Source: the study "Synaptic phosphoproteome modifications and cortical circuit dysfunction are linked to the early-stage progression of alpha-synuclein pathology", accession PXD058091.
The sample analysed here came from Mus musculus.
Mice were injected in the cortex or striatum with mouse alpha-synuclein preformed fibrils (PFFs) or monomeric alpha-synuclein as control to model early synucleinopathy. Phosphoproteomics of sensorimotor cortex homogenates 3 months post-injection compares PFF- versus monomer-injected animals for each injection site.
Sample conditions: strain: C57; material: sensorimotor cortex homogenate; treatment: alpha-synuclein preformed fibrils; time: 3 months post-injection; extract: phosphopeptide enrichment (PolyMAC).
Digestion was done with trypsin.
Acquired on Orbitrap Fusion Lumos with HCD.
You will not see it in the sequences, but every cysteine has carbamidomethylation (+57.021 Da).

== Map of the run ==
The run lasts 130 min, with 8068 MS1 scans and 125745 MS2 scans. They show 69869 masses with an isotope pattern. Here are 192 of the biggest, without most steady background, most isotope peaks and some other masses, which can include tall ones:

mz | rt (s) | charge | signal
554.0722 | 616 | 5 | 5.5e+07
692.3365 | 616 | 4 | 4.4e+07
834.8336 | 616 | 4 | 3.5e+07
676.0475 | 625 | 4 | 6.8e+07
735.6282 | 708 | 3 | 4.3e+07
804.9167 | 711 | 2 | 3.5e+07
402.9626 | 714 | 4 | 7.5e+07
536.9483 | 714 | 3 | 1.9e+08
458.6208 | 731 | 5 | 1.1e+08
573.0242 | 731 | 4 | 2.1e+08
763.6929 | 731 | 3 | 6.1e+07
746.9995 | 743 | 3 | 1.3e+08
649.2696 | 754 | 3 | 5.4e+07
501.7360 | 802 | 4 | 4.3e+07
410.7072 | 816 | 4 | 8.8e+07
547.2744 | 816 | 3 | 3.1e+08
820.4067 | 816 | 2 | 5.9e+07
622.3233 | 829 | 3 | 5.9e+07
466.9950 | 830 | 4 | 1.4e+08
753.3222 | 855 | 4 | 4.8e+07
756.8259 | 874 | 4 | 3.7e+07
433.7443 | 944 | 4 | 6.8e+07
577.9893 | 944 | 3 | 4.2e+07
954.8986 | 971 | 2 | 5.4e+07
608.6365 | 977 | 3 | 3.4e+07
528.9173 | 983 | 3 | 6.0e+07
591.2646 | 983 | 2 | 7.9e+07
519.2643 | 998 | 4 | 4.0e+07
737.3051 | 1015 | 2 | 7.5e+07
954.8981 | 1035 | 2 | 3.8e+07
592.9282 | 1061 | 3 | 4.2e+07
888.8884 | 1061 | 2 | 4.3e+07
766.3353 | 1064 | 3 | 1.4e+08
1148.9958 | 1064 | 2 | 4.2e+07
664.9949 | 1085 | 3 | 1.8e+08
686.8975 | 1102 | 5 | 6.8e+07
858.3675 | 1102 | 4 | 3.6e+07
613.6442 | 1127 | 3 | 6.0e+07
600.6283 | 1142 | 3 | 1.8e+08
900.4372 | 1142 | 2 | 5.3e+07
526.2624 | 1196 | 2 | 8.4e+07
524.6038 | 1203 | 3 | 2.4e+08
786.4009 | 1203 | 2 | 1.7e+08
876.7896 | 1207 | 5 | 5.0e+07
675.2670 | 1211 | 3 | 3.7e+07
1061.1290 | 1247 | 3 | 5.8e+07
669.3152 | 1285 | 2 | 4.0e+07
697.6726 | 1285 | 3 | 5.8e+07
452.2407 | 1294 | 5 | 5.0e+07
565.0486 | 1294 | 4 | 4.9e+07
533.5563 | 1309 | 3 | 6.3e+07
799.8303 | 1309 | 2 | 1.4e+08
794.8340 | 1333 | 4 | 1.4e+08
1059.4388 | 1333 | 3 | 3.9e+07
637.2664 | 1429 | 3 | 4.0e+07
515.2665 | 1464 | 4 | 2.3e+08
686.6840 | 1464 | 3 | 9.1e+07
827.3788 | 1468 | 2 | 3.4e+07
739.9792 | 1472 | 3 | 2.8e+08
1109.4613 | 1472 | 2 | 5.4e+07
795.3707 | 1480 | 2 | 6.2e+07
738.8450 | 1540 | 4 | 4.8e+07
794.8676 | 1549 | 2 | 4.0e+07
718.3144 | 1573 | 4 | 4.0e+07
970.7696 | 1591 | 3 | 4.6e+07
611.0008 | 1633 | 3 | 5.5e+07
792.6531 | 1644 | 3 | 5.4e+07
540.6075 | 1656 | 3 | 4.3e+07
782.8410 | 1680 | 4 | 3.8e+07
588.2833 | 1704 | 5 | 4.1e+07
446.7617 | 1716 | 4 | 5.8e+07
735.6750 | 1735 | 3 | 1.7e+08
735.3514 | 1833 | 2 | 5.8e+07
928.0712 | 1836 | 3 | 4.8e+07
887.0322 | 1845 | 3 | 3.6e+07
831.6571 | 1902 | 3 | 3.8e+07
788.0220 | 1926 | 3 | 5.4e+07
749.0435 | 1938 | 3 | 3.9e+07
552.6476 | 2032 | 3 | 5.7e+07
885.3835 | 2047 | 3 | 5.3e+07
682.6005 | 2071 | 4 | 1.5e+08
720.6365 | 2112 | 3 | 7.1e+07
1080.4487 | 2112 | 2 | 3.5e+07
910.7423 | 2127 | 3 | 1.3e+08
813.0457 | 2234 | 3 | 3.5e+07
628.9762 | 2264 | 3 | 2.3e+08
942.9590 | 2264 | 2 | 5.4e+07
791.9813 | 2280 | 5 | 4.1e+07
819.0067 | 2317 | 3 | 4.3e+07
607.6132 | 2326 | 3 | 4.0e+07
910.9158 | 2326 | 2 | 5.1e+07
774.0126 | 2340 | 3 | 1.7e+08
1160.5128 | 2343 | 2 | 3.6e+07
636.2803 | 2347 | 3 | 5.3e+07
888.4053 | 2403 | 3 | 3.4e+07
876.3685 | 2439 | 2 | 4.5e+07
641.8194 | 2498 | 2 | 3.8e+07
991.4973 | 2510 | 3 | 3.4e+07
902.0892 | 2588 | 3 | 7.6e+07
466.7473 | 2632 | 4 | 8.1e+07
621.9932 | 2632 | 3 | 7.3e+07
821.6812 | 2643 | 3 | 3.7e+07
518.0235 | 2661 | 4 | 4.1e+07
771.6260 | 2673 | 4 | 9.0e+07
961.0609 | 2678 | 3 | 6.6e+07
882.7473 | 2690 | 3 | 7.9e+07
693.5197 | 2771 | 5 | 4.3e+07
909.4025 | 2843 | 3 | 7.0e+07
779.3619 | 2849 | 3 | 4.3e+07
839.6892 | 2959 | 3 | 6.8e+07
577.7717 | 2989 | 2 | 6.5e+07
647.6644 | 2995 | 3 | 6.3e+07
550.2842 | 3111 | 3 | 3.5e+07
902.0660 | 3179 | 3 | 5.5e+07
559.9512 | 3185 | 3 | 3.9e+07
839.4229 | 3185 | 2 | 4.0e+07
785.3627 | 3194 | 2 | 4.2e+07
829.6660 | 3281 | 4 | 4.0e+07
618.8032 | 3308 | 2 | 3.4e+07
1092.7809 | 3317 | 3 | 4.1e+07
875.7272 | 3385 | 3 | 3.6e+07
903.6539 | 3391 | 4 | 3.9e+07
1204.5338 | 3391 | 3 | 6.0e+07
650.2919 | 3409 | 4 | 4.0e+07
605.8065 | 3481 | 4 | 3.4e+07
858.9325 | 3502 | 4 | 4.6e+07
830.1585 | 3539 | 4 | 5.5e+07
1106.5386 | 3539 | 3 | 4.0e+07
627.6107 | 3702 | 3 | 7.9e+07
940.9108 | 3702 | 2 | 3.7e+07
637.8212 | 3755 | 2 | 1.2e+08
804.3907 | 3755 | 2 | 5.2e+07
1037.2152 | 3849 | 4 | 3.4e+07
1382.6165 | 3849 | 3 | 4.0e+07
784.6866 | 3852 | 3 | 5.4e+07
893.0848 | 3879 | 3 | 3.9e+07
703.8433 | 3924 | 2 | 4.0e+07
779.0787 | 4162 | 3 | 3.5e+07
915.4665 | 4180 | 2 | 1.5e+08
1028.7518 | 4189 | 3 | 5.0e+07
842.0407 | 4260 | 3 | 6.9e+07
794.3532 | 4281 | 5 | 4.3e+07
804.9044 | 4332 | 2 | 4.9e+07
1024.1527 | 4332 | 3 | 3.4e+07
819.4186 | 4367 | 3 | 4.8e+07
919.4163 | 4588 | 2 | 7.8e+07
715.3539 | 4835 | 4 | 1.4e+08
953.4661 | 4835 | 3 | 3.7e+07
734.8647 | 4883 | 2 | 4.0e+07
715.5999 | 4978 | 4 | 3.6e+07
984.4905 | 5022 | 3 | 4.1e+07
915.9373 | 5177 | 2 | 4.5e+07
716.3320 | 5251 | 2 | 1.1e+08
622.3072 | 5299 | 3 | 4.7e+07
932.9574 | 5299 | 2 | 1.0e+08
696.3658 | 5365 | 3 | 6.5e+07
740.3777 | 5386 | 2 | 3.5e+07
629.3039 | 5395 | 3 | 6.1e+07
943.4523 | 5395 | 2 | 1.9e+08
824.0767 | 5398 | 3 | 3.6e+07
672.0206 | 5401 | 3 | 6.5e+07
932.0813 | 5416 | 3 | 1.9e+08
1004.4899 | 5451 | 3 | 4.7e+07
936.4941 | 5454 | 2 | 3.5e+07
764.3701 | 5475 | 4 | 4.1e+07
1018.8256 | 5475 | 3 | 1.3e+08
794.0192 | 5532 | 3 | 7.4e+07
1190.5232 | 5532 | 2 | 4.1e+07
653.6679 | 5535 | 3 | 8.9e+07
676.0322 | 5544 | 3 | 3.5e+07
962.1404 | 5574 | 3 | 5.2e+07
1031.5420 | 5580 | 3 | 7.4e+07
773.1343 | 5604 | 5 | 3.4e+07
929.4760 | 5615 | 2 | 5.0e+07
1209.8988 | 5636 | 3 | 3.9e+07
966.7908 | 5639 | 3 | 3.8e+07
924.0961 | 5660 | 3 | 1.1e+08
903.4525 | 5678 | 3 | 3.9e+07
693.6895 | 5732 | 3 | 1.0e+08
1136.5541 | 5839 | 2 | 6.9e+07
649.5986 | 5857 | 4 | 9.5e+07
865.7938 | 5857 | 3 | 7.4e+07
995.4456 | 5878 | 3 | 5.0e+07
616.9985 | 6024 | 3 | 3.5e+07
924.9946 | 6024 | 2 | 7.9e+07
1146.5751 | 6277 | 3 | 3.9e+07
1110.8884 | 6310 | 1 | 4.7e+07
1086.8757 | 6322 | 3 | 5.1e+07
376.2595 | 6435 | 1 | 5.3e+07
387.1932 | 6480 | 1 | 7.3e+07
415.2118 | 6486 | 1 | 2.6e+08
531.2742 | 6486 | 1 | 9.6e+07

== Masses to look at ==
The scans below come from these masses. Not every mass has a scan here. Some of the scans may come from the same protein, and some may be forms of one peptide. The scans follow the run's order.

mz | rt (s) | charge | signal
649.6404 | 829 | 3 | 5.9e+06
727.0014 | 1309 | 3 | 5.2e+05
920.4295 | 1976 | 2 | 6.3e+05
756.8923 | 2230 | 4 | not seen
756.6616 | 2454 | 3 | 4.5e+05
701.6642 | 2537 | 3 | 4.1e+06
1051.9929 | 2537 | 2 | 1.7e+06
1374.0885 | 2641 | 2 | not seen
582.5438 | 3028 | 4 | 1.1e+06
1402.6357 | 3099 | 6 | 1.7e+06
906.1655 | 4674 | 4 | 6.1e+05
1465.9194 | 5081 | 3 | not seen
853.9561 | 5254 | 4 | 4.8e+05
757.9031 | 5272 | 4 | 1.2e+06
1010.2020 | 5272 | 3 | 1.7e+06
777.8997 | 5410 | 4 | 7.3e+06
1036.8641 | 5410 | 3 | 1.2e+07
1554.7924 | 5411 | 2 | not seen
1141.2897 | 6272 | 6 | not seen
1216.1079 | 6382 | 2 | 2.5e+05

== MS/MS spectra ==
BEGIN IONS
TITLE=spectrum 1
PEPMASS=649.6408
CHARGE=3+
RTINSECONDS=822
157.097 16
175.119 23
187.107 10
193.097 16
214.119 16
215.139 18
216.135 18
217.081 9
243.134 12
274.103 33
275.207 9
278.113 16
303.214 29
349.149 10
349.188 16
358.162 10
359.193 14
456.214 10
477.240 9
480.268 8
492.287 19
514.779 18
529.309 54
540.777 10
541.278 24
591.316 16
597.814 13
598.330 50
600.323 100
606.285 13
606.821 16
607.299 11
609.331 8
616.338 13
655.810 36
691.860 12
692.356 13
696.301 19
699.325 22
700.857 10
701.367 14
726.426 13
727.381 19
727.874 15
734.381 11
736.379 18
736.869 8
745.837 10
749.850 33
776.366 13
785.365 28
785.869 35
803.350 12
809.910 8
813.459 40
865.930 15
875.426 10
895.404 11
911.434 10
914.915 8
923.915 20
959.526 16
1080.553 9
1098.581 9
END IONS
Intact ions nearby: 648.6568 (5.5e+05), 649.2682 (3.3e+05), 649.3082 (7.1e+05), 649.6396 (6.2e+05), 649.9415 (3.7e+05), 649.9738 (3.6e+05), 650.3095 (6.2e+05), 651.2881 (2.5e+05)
Interpretation: VGGYATSPSS(ph)PKKEASSGR isolated at M+1
Estimated confidence: very strong, 98%
Alternatives: nothing close
Source protein: Isoform 3 of Echinoderm microtubule-associated protein-like 2 (Eml2, Q7TNG5-3)
Matched peaks:
m/z 655.810: y12++
m/z 785.869: y15++ 13C
m/z 749.850: y14++
m/z 785.365: y15++
m/z 175.119: y1
m/z 699.325: y13++
m/z 923.915: y18++
m/z 514.779: y10-H3PO4++
m/z 736.379: y15-H3PO4++
m/z 278.113: int. GGY
m/z 606.821: y12-H3PO4++
m/z 214.119: b3
m/z 157.097: b2
m/z 959.526: y9
m/z 776.366: y15-H2O++
m/z 606.285: y6
m/z 734.381: y7
m/z 895.404: y17++
m/z 349.149: int. GGYA
m/z 700.857: y14-H3PO4++
m/z 477.240: y5
m/z 480.268: y9++
m/z 914.915: y18-H2O++

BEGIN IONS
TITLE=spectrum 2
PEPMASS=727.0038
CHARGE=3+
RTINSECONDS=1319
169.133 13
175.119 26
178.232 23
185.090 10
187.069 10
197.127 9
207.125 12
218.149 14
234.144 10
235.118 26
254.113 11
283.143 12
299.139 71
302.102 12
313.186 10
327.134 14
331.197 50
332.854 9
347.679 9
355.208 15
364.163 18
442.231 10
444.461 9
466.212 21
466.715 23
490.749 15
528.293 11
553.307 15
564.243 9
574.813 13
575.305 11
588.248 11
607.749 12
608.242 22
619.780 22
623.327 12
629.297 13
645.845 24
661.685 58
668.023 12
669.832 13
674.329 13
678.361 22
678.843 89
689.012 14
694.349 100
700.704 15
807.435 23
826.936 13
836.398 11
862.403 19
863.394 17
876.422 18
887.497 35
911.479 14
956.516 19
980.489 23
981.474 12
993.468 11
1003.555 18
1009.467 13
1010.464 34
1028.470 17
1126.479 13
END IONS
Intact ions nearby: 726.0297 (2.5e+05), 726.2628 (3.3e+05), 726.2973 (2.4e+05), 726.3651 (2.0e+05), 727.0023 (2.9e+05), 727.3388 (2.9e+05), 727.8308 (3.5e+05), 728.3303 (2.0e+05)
Interpretation: VRANSKS(ph)EGS(ph)PVLPHEPSK
Estimated confidence: moderate, 80%
Alternatives: VRANS(ph)KSEGS(ph)PVLPHEPSK - very weak, 10%
Source protein: Traf2 and NCK-interacting protein kinase (Tnik, P83510)
Matched peaks (best match):
m/z 694.349: y6
m/z 331.197: y3
m/z 807.435: y7
m/z 1003.555: y9
m/z 528.293: b5
m/z 234.144: y2
m/z 442.231: y4-H2O
m/z 313.186: y3-H2O
m/z 347.679: y6++

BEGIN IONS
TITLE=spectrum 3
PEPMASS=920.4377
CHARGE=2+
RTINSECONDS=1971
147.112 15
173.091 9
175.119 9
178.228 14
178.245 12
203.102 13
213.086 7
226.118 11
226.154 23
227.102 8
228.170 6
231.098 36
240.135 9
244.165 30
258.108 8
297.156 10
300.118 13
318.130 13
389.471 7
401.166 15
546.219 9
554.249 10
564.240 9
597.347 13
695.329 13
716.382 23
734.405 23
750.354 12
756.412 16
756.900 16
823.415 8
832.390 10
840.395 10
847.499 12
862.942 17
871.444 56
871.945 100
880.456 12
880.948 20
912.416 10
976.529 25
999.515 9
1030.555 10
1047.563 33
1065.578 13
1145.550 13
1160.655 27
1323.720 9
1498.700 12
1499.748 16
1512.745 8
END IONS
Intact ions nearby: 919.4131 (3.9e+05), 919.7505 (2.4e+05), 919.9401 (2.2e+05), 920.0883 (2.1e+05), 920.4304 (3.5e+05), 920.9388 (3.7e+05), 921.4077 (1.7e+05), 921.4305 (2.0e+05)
Interpretation: TESTYLAEIHRQS(ph)PK
Estimated confidence: very strong, 99%
Alternatives: nothing close
Source protein: Protein Aster-B (Gramd1b, Q80TI0)
Matched peaks:
m/z 871.945: p-H3PO4++ 13C
m/z 871.444: p-H3PO4++
m/z 231.098: b2
m/z 1047.563: y9-H3PO4
m/z 244.165: y2
m/z 1160.655: y10-H3PO4
m/z 976.529: y8-H3PO4
m/z 734.405: y6-H3PO4
m/z 226.154: y2-H2O
m/z 756.412: y13-H3PO4++
m/z 401.166: b4-H2O
m/z 147.112: y1
m/z 597.347: y5-H3PO4
m/z 203.102: a2
m/z 695.329: b6
m/z 1145.550: b10
m/z 318.130: b3
m/z 300.118: b3-H2O
m/z 847.499: y7-H3PO4
m/z 1498.700: b13-H3PO4
m/z 832.390: y6
m/z 1323.720: y11-H3PO4
m/z 564.240: b5-H2O
m/z 213.086: b2-H2O

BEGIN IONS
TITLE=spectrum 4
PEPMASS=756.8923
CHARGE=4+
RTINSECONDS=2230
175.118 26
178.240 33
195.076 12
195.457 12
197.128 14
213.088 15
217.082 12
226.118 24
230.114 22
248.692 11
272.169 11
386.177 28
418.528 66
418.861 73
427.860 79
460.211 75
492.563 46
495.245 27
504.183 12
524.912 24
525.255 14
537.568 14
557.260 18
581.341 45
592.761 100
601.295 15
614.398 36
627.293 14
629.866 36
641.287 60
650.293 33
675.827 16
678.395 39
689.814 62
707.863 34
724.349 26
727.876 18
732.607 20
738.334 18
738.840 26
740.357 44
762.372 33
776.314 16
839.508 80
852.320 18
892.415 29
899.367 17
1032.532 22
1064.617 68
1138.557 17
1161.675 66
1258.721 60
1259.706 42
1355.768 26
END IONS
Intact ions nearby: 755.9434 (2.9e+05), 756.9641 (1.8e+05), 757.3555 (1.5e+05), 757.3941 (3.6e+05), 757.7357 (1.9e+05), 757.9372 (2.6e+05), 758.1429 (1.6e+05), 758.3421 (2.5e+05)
Interpretation: VISHDRDS(ph)PPPPPPPPPPPQPQPTLKR
Estimated confidence: moderate, 75%
Alternatives: VIS(ph)HDRDSPPPPPPPPPPPQPQPTLKR - very weak, 25%
Source protein: Protein virilizer homolog (Virma, A2AIV2)
Matched peaks (best match):
m/z 592.761: b10++
m/z 839.508: y7
m/z 427.860: b11+++
m/z 460.211: b12+++
m/z 1064.617: y9
m/z 1161.675: y10
m/z 689.814: b12++
m/z 641.287: b11++
m/z 1258.721: y11
m/z 492.563: b13+++
m/z 581.341: y10++
m/z 678.395: y12++
m/z 614.398: y5
m/z 629.866: y11++
m/z 892.415: b8-H3PO4
m/z 495.245: b9-H3PO4++
m/z 1355.768: y12
m/z 738.840: b13++ 13C
m/z 175.118: y1
m/z 226.118: int. PQ
m/z 524.912: b14+++
m/z 557.260: b15+++
m/z 738.334: b13++

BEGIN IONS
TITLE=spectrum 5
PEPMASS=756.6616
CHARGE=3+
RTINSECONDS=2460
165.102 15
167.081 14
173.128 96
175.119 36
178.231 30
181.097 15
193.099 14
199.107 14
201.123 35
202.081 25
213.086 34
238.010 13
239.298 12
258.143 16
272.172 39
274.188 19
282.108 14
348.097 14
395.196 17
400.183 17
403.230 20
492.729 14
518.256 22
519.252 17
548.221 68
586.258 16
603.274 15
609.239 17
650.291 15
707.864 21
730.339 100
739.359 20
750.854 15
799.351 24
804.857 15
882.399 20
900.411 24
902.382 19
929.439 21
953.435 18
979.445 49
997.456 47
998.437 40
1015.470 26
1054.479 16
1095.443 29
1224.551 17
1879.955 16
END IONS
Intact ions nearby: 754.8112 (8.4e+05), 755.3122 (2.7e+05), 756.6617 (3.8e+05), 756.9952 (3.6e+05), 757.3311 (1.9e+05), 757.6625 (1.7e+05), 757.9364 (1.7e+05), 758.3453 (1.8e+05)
Interpretation: SLSNSNPDISGTPTS(ph)PDDEVR
Estimated confidence: very strong, 99%
Alternatives: nothing close
Source protein: Dedicator of cytokinesis protein 7 (Dock7, Q8R1A4)
Matched peaks:
m/z 730.339: y6
m/z 173.128: a2
m/z 548.221: y9++
m/z 997.456: b10-H2O
m/z 998.437: b10-NH3
m/z 175.119: y1
m/z 201.123: b2
m/z 213.086: int. PD
m/z 1095.443: y9
m/z 1015.470: b10
m/z 202.081: int. SN
m/z 900.411: y8-H3PO4
m/z 799.351: y7-H3PO4
m/z 518.256: y4
m/z 403.230: y3
m/z 274.188: y2
m/z 400.183: y7-H3PO4++
m/z 1054.479: b11-H2O
m/z 258.143: int. ISG
m/z 181.097: int. TP-H2O
m/z 603.274: b6
m/z 199.107: int. TP

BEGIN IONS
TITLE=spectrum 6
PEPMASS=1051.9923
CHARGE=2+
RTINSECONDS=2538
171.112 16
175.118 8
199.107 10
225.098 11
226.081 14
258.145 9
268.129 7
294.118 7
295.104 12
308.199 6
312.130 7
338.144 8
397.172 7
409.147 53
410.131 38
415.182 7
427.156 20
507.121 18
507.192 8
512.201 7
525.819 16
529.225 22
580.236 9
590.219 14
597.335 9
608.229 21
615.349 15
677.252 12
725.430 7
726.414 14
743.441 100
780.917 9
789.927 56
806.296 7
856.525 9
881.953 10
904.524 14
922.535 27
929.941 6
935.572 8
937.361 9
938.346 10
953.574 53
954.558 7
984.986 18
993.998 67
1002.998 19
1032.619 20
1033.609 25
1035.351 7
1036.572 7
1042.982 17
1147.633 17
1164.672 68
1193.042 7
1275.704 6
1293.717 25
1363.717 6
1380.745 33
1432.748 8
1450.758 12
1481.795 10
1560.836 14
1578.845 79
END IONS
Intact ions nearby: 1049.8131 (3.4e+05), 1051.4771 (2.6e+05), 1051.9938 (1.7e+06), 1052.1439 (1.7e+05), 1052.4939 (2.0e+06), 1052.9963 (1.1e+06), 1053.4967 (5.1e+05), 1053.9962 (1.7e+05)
Interpretation: QNS(ph)DPTSENPPLPTRIEK
Estimated confidence: very strong, 99%
Alternatives: nothing close
Source protein: Traf2 and NCK-interacting protein kinase (Tnik, P83510)
Matched peaks:
m/z 743.441: y6
m/z 1578.845: y14
m/z 1164.672: y10
m/z 789.927: y14++
m/z 953.574: y8
m/z 1380.745: y12
m/z 1033.609: y9-NH3
m/z 1293.717: y11
m/z 529.225: int. PTSEN
m/z 1032.619: y9-H2O
m/z 427.156: b4-H3PO4
m/z 1002.998: p-H3PO4++
m/z 507.121: b4-H2O
m/z 1042.982: p-H2O++
m/z 525.819: y9++
m/z 171.112: int. PT-CO
m/z 226.081: b2-NH3
m/z 1560.836: y14-H2O
m/z 726.414: y6-NH3
m/z 225.098: b2-H2O
m/z 1481.795: y13
m/z 199.107: int. PT
m/z 881.953: y16-H3PO4++
m/z 780.917: y14-H2O++
m/z 597.335: int. PTRIE
m/z 258.145: y2-H2O
m/z 856.525: y7
m/z 935.572: y8-H2O
m/z 725.430: y6-H2O
m/z 415.182: int. PTSE
m/z 312.130: b3-H3PO4
m/z 1363.717: y12-NH3
m/z 1275.704: y11-H2O
m/z 308.199: int. PPL
m/z 929.941: b17-H3PO4++

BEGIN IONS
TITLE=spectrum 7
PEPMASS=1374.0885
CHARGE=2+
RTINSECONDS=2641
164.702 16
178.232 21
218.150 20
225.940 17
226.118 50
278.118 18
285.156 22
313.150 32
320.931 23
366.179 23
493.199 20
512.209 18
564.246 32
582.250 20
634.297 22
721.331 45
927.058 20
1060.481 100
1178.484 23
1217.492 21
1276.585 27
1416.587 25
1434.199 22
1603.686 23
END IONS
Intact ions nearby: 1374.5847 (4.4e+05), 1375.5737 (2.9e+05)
Interpretation: QSPQSASLTFGEGTES(ph)PGGQSCQQAK
Estimated confidence: weak, 50%
Alternatives: nothing close
Source protein: FERM, ARHGEF and pleckstrin domain-containing protein 1 (Farp1, F8VPU2), if the peptide is right
Matched peaks:
m/z 1060.481: y10
m/z 721.331: y6
m/z 313.150: b3
m/z 634.297: y5
m/z 285.156: a3
m/z 582.250: b6-NH3
m/z 218.150: y2

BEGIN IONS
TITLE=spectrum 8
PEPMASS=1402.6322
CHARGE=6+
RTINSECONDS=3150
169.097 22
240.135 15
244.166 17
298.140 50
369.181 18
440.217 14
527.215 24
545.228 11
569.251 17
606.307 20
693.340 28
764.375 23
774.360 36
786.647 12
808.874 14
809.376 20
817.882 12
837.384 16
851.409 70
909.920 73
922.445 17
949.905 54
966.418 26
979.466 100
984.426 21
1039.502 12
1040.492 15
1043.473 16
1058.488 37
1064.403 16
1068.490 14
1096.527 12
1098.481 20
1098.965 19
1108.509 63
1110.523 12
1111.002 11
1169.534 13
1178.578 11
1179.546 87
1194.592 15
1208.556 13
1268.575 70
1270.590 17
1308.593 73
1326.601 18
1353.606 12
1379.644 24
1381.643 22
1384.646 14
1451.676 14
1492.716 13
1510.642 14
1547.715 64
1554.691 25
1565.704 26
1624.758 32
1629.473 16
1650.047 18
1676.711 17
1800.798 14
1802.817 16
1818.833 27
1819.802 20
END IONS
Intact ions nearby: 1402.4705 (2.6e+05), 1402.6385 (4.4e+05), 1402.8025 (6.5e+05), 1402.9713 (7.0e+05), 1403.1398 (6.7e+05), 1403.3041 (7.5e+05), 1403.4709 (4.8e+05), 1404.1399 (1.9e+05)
Interpretation: unidentified

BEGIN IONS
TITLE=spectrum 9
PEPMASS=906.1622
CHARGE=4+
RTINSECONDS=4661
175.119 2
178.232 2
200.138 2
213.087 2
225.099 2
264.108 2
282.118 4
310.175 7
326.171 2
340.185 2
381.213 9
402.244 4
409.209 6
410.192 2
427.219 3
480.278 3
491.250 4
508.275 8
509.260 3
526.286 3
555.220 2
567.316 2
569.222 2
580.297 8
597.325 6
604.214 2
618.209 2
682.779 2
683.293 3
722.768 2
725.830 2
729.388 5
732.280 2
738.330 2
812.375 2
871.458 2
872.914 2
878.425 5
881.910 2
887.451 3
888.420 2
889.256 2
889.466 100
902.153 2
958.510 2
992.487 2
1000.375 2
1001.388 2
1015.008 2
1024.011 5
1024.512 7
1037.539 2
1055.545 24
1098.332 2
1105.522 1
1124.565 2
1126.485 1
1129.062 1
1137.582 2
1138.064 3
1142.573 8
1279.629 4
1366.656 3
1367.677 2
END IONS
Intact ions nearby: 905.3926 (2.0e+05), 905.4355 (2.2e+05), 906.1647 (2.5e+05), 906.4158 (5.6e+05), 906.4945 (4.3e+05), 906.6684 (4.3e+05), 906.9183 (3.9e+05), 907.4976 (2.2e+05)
Interpretation: SGHS(ph)DSN(deam)GFAGHINLPDLVQQSHSPAGTPTEGLGR
Estimated confidence: strong, 90%
Alternatives: nothing close
Source protein: Traf2 and NCK-interacting protein kinase (Tnik, P83510)
Matched peaks:
m/z 1055.545: y11
m/z 1142.573: y12
m/z 1024.512: y20++ 13C
m/z 729.388: y7
m/z 1024.011: y20++
m/z 1279.629: y13
m/z 402.244: y4
m/z 282.118: b3
m/z 1366.656: y14
m/z 887.451: y9
m/z 427.219: y13+++
m/z 682.779: b14-H3PO4++
m/z 1015.008: y20-H2O++
m/z 264.108: b3-H2O
m/z 569.222: b12-H3PO4++
m/z 326.171: int. LPD
m/z 175.119: y1
m/z 958.510: y10
m/z 1037.539: y11-H2O
m/z 1098.332: b11
m/z 1124.565: y12-H2O
m/z 618.209: b12++
m/z 1000.375: b11-H3PO4
m/z 722.768: b14-H2O++
m/z 1137.582: y22++
m/z 1129.062: y22-NH3++

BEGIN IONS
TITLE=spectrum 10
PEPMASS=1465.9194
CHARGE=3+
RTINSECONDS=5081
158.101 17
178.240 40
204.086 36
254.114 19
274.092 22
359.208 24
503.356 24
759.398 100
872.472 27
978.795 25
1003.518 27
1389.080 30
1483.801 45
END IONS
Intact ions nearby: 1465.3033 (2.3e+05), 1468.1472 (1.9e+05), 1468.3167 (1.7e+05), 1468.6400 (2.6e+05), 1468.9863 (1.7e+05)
Interpretation: unknown

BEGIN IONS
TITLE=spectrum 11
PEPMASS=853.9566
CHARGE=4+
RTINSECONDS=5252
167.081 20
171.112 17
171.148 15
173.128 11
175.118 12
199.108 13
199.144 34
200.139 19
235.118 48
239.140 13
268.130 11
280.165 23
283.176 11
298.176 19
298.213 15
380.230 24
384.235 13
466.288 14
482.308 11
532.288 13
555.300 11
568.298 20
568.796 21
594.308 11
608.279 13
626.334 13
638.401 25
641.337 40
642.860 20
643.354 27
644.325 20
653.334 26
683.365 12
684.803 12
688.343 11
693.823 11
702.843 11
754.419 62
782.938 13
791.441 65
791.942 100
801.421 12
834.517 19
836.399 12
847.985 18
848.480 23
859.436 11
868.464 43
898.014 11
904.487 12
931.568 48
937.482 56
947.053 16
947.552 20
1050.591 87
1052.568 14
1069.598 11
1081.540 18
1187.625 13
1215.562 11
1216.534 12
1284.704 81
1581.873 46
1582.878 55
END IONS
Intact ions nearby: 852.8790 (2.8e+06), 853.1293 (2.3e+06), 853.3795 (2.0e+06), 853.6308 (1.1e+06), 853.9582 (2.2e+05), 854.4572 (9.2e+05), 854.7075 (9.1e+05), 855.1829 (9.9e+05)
Interpretation: NIRQEINSPT(ph)STVVVIPSIPHPSLN(deam)HGLLAK
Estimated confidence: strong, 90%
Alternatives: nothing close
Source protein: Neurobeachin (Nbea, Q9EPN1)
Matched peaks:
m/z 791.942: y15++ 13C
m/z 1050.591: y10
m/z 1284.704: y12
m/z 791.441: y15++
m/z 754.419: b6
m/z 937.482: b8-H2O
m/z 1582.878: y15 13C
m/z 235.118: int. PH
m/z 1581.873: y15
m/z 868.464: b7
m/z 641.337: b5
m/z 199.144: int. VV
m/z 638.401: y6
m/z 848.480: y16++ 13C
m/z 280.165: int. IPS-H2O
m/z 568.796: b10-H3PO4++ 13C
m/z 642.860: y12++
m/z 947.552: y18++ 13C
m/z 568.298: b10-H3PO4++
m/z 200.139: a2
m/z 298.176: int. IPS
m/z 847.985: y16++
m/z 171.112: int. GL
m/z 947.053: y18++
m/z 171.148: int. VV-CO
m/z 298.213: int. VVV
m/z 608.279: b10-H2O++
m/z 782.938: y15-NH3++
m/z 384.235: b3
m/z 532.288: int. PSIPH
m/z 1216.534: b10-NH3
m/z 1215.562: b10-H2O

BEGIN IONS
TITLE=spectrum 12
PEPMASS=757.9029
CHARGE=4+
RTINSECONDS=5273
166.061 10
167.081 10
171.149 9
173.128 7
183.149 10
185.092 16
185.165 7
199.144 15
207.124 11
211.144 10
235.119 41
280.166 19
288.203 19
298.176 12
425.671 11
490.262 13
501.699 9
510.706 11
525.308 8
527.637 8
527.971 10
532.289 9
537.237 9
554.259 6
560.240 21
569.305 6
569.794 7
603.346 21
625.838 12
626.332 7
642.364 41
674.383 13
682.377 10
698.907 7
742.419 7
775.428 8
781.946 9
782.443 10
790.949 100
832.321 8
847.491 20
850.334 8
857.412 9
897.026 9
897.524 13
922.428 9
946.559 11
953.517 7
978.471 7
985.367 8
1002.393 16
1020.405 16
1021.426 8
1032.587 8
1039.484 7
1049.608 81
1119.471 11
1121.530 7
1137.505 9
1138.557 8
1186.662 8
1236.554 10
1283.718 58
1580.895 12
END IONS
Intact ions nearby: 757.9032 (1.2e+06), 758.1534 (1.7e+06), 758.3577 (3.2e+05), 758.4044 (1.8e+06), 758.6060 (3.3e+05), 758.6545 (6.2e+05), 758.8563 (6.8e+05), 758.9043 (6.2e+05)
Interpretation: QEINS(ph)PTSTVVVIPSIPHPSLNHGLLAK
Estimated confidence: strong, 85%
Alternatives: nothing close
Source protein: Neurobeachin (Nbea, Q9EPN1)
Matched peaks:
m/z 790.949: y15++
m/z 1049.608: y10
m/z 1283.718: y12
m/z 235.119: int. PH
m/z 642.364: y12++
m/z 847.491: y16++
m/z 280.166: int. IPS-H2O
m/z 1020.405: b9-H2O
m/z 185.092: int. PS
m/z 199.144: int. VV
m/z 897.524: y17++ 13C
m/z 298.176: int. IPS
m/z 1580.895: y15
m/z 946.559: y18++
m/z 207.124: int. PH-CO
m/z 1119.471: b10-H2O
m/z 527.971: y15+++ 13C
m/z 183.149: int. IP-CO
m/z 167.081: int. PS-H2O
m/z 211.144: int. IP
m/z 782.443: y15-NH3++
m/z 1236.554: b11
m/z 897.026: y17++
m/z 171.149: int. VV-CO
m/z 532.289: int. PSIPH
m/z 781.946: y15-H2O++
m/z 527.637: y15+++
m/z 832.321: b7-H2O
m/z 850.334: b7
m/z 525.308: y10++
m/z 1186.662: y11
m/z 1032.587: y10-NH3
m/z 698.907: y13++
m/z 742.419: y14++
m/z 554.259: b5-H3PO4

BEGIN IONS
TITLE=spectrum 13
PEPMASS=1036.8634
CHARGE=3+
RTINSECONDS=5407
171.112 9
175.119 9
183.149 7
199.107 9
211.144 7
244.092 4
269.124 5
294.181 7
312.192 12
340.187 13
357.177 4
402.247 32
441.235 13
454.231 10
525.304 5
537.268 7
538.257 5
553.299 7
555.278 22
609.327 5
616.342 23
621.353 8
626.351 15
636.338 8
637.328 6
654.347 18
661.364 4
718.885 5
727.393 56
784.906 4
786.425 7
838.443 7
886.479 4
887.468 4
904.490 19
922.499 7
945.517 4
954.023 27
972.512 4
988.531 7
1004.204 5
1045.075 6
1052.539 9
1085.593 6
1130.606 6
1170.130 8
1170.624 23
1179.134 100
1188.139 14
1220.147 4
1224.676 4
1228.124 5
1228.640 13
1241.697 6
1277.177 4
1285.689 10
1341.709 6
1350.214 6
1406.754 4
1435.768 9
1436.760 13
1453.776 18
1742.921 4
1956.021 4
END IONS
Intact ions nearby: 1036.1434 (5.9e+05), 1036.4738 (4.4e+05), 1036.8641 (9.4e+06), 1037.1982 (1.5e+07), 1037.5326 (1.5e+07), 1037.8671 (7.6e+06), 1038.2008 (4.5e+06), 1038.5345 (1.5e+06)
Interpretation: TPLENVPGNLS(ph)PIKDPDRLLQDVDINR
Estimated confidence: very strong, 99%
Alternatives: nothing close
Source protein: Neurobeachin (Nbea, Q9EPN1)
Matched peaks:
m/z 1179.134: y21-H3PO4++
m/z 727.393: y12++
m/z 402.247: y3
m/z 954.023: y16++
m/z 616.342: y5
m/z 555.278: b5
m/z 654.347: b6
m/z 1453.776: y12
m/z 626.351: a6
m/z 441.235: b4
m/z 340.187: int. PLE
m/z 1436.760: y12-NH3
m/z 312.192: b3
m/z 454.231: int. PLEN
m/z 1285.689: y23-H3PO4++
m/z 175.119: y1
m/z 199.107: b2
m/z 171.112: a2
m/z 1435.768: y12-H2O
m/z 636.338: b6-H2O
m/z 621.353: y10++
m/z 294.181: b3-H2O
m/z 988.531: y17-H3PO4++
m/z 553.299: int. PLENV
m/z 183.149: int. PL-CO
m/z 537.268: b5-H2O
m/z 211.144: int. PL
m/z 1130.606: y20-H3PO4++
m/z 1241.697: y10
m/z 1350.214: y24-H3PO4++
m/z 1045.075: y18-H3PO4++
m/z 1085.593: y9
m/z 1228.124: y21++
m/z 1004.204: p-H3PO4+++
m/z 718.885: y12-NH3++
m/z 538.257: b5-NH3
m/z 269.124: int. PGN
m/z 357.177: int. LEN
m/z 244.092: int. EN
m/z 784.906: y13++
m/z 945.517: y16-NH3++
m/z 1406.754: y25-H3PO4++
m/z 1224.676: y10-NH3
m/z 972.512: y8

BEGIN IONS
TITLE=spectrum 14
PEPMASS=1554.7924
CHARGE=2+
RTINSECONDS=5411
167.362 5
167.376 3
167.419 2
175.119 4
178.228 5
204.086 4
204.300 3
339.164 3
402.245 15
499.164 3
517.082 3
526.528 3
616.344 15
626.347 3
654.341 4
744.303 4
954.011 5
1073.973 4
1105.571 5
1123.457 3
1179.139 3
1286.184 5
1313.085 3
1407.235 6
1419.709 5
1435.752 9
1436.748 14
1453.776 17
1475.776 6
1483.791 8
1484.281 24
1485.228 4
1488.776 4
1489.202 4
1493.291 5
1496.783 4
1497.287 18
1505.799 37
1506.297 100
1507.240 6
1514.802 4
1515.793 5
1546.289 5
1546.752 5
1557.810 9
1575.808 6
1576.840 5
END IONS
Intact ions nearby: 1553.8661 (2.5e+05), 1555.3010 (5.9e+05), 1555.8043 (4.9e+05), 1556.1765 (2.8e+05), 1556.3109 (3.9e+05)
Same neutral mass as scan 13, at another charge and at about the same time. Shared peaks include scan 13's b6, y1, y3, y5, y12 and y16++.
Interpretation: TPLENVPGNLS(ph)PIKDPDRLLQDVDINR
Estimated confidence: weak, 60%
Alternatives: nothing close
Source protein: Neurobeachin (Nbea, Q9EPN1), if the peptide is right
Matched peaks:
m/z 1506.297: p-H3PO4++ 13C
m/z 1505.799: p-H3PO4++
m/z 1453.776: y12
m/z 402.245: y3
m/z 616.344: y5
m/z 1436.748: y12-NH3
m/z 1557.810: b15-H3PO4
m/z 1435.752: y12-H2O
m/z 954.011: y16++
m/z 1546.289: p-NH3++
m/z 654.341: b6
m/z 175.119: y1
m/z 1179.139: y21-H3PO4++
m/z 626.347: a6

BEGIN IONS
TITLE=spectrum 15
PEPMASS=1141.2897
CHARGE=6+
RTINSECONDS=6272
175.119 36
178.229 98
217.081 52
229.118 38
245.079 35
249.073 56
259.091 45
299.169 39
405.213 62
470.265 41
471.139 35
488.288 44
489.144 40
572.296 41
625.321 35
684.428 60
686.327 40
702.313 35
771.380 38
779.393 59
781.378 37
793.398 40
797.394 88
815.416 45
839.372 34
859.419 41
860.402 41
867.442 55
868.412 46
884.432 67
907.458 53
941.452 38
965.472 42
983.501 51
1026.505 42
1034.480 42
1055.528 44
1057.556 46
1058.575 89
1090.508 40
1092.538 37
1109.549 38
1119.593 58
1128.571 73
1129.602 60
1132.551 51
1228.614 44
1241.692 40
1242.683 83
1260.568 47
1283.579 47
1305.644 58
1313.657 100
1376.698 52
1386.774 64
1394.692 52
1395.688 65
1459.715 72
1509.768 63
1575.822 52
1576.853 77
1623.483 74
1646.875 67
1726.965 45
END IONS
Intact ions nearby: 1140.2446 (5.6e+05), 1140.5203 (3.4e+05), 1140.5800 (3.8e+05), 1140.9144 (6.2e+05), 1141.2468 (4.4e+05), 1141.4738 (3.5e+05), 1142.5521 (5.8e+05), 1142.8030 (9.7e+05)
Interpretation: none found

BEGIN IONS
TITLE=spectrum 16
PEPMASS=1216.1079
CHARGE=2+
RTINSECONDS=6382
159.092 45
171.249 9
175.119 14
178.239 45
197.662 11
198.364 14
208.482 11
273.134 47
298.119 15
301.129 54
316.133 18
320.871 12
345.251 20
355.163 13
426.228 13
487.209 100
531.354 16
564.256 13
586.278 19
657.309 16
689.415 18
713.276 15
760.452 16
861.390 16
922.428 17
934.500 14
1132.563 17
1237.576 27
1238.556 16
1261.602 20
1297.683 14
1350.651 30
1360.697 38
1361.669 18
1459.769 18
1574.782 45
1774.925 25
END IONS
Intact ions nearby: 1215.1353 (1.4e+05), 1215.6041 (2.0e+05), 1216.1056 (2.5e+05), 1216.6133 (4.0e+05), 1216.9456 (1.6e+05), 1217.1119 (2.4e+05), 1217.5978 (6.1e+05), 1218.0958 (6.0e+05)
Interpretation: NWWVASIDVVENEEASASVVVK
Estimated confidence: very strong, 99%
Alternatives: nothing close
Source protein: Dihydropteridine reductase (Qdpr, Q8BVI4)
Matched peaks:
m/z 487.209: b3
m/z 301.129: b2
m/z 273.134: a2
m/z 159.092: Imm-W
m/z 1574.782: y15
m/z 1360.697: y13
m/z 1774.925: y17
m/z 345.251: y3
m/z 1261.602: y12
m/z 586.278: b4
m/z 1459.769: y14
m/z 689.415: y7
m/z 1132.563: y11
m/z 760.452: y8
m/z 531.354: y5
m/z 657.309: b5

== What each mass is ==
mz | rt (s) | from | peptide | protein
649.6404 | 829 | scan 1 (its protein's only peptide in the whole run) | VGGYATSPSS(ph)PKKEASSGR isolated at M+1 | Eml2 (rests on one peptide)
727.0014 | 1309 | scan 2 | VRANSKS(ph)EGS(ph)PVLPHEPSK (site uncertain) | Tnik
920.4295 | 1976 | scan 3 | TESTYLAEIHRQS(ph)PK | Gramd1b
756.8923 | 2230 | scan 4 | VISHDRDS(ph)PPPPPPPPPPPQPQPTLKR (site uncertain) | Virma
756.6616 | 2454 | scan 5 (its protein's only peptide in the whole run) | SLSNSNPDISGTPTS(ph)PDDEVR | Dock7 (rests on one peptide)
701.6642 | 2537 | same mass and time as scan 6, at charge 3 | QNS(ph)DPTSENPPLPTRIEK | Tnik
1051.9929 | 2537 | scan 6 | QNS(ph)DPTSENPPLPTRIEK | Tnik
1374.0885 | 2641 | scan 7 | QSPQSASLTFGEGTES(ph)PGGQSCQQAK (only a guess) | Farp1, if the peptide is right
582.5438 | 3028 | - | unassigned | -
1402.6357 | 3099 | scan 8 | unassigned | -
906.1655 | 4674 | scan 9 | SGHS(ph)DSN(deam)GFAGHINLPDLVQQSHSPAGTPTEGLGR | Tnik
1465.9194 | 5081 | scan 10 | unassigned | -
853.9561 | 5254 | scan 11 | NIRQEINSPT(ph)STVVVIPSIPHPSLN(deam)HGLLAK | Nbea
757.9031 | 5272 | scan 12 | QEINS(ph)PTSTVVVIPSIPHPSLNHGLLAK | Nbea
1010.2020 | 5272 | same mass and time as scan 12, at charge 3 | QEINS(ph)PTSTVVVIPSIPHPSLNHGLLAK | Nbea
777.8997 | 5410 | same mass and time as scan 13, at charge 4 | TPLENVPGNLS(ph)PIKDPDRLLQDVDINR | Nbea
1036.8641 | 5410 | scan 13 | TPLENVPGNLS(ph)PIKDPDRLLQDVDINR | Nbea
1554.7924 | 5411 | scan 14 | TPLENVPGNLS(ph)PIKDPDRLLQDVDINR (uncertain) | Nbea, if the peptide is right
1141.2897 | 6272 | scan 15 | unassigned | -
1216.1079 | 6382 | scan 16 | NWWVASIDVVENEEASASVVVK | Qdpr

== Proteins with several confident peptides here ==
- Scans 2, 6 and 9: 3 peptides of Traf2 and NCK-interacting protein kinase (Tnik, P83510). These scans cover residues 609-626, 731-749 and 878-912 of its 1323 residues.
- Scans 11, 12 and 13: 3 peptides of Neurobeachin (Nbea, Q9EPN1). These scans cover residues 1509-1535 and 1589-1619 of its 2936 residues. Scan 14 may belong here too.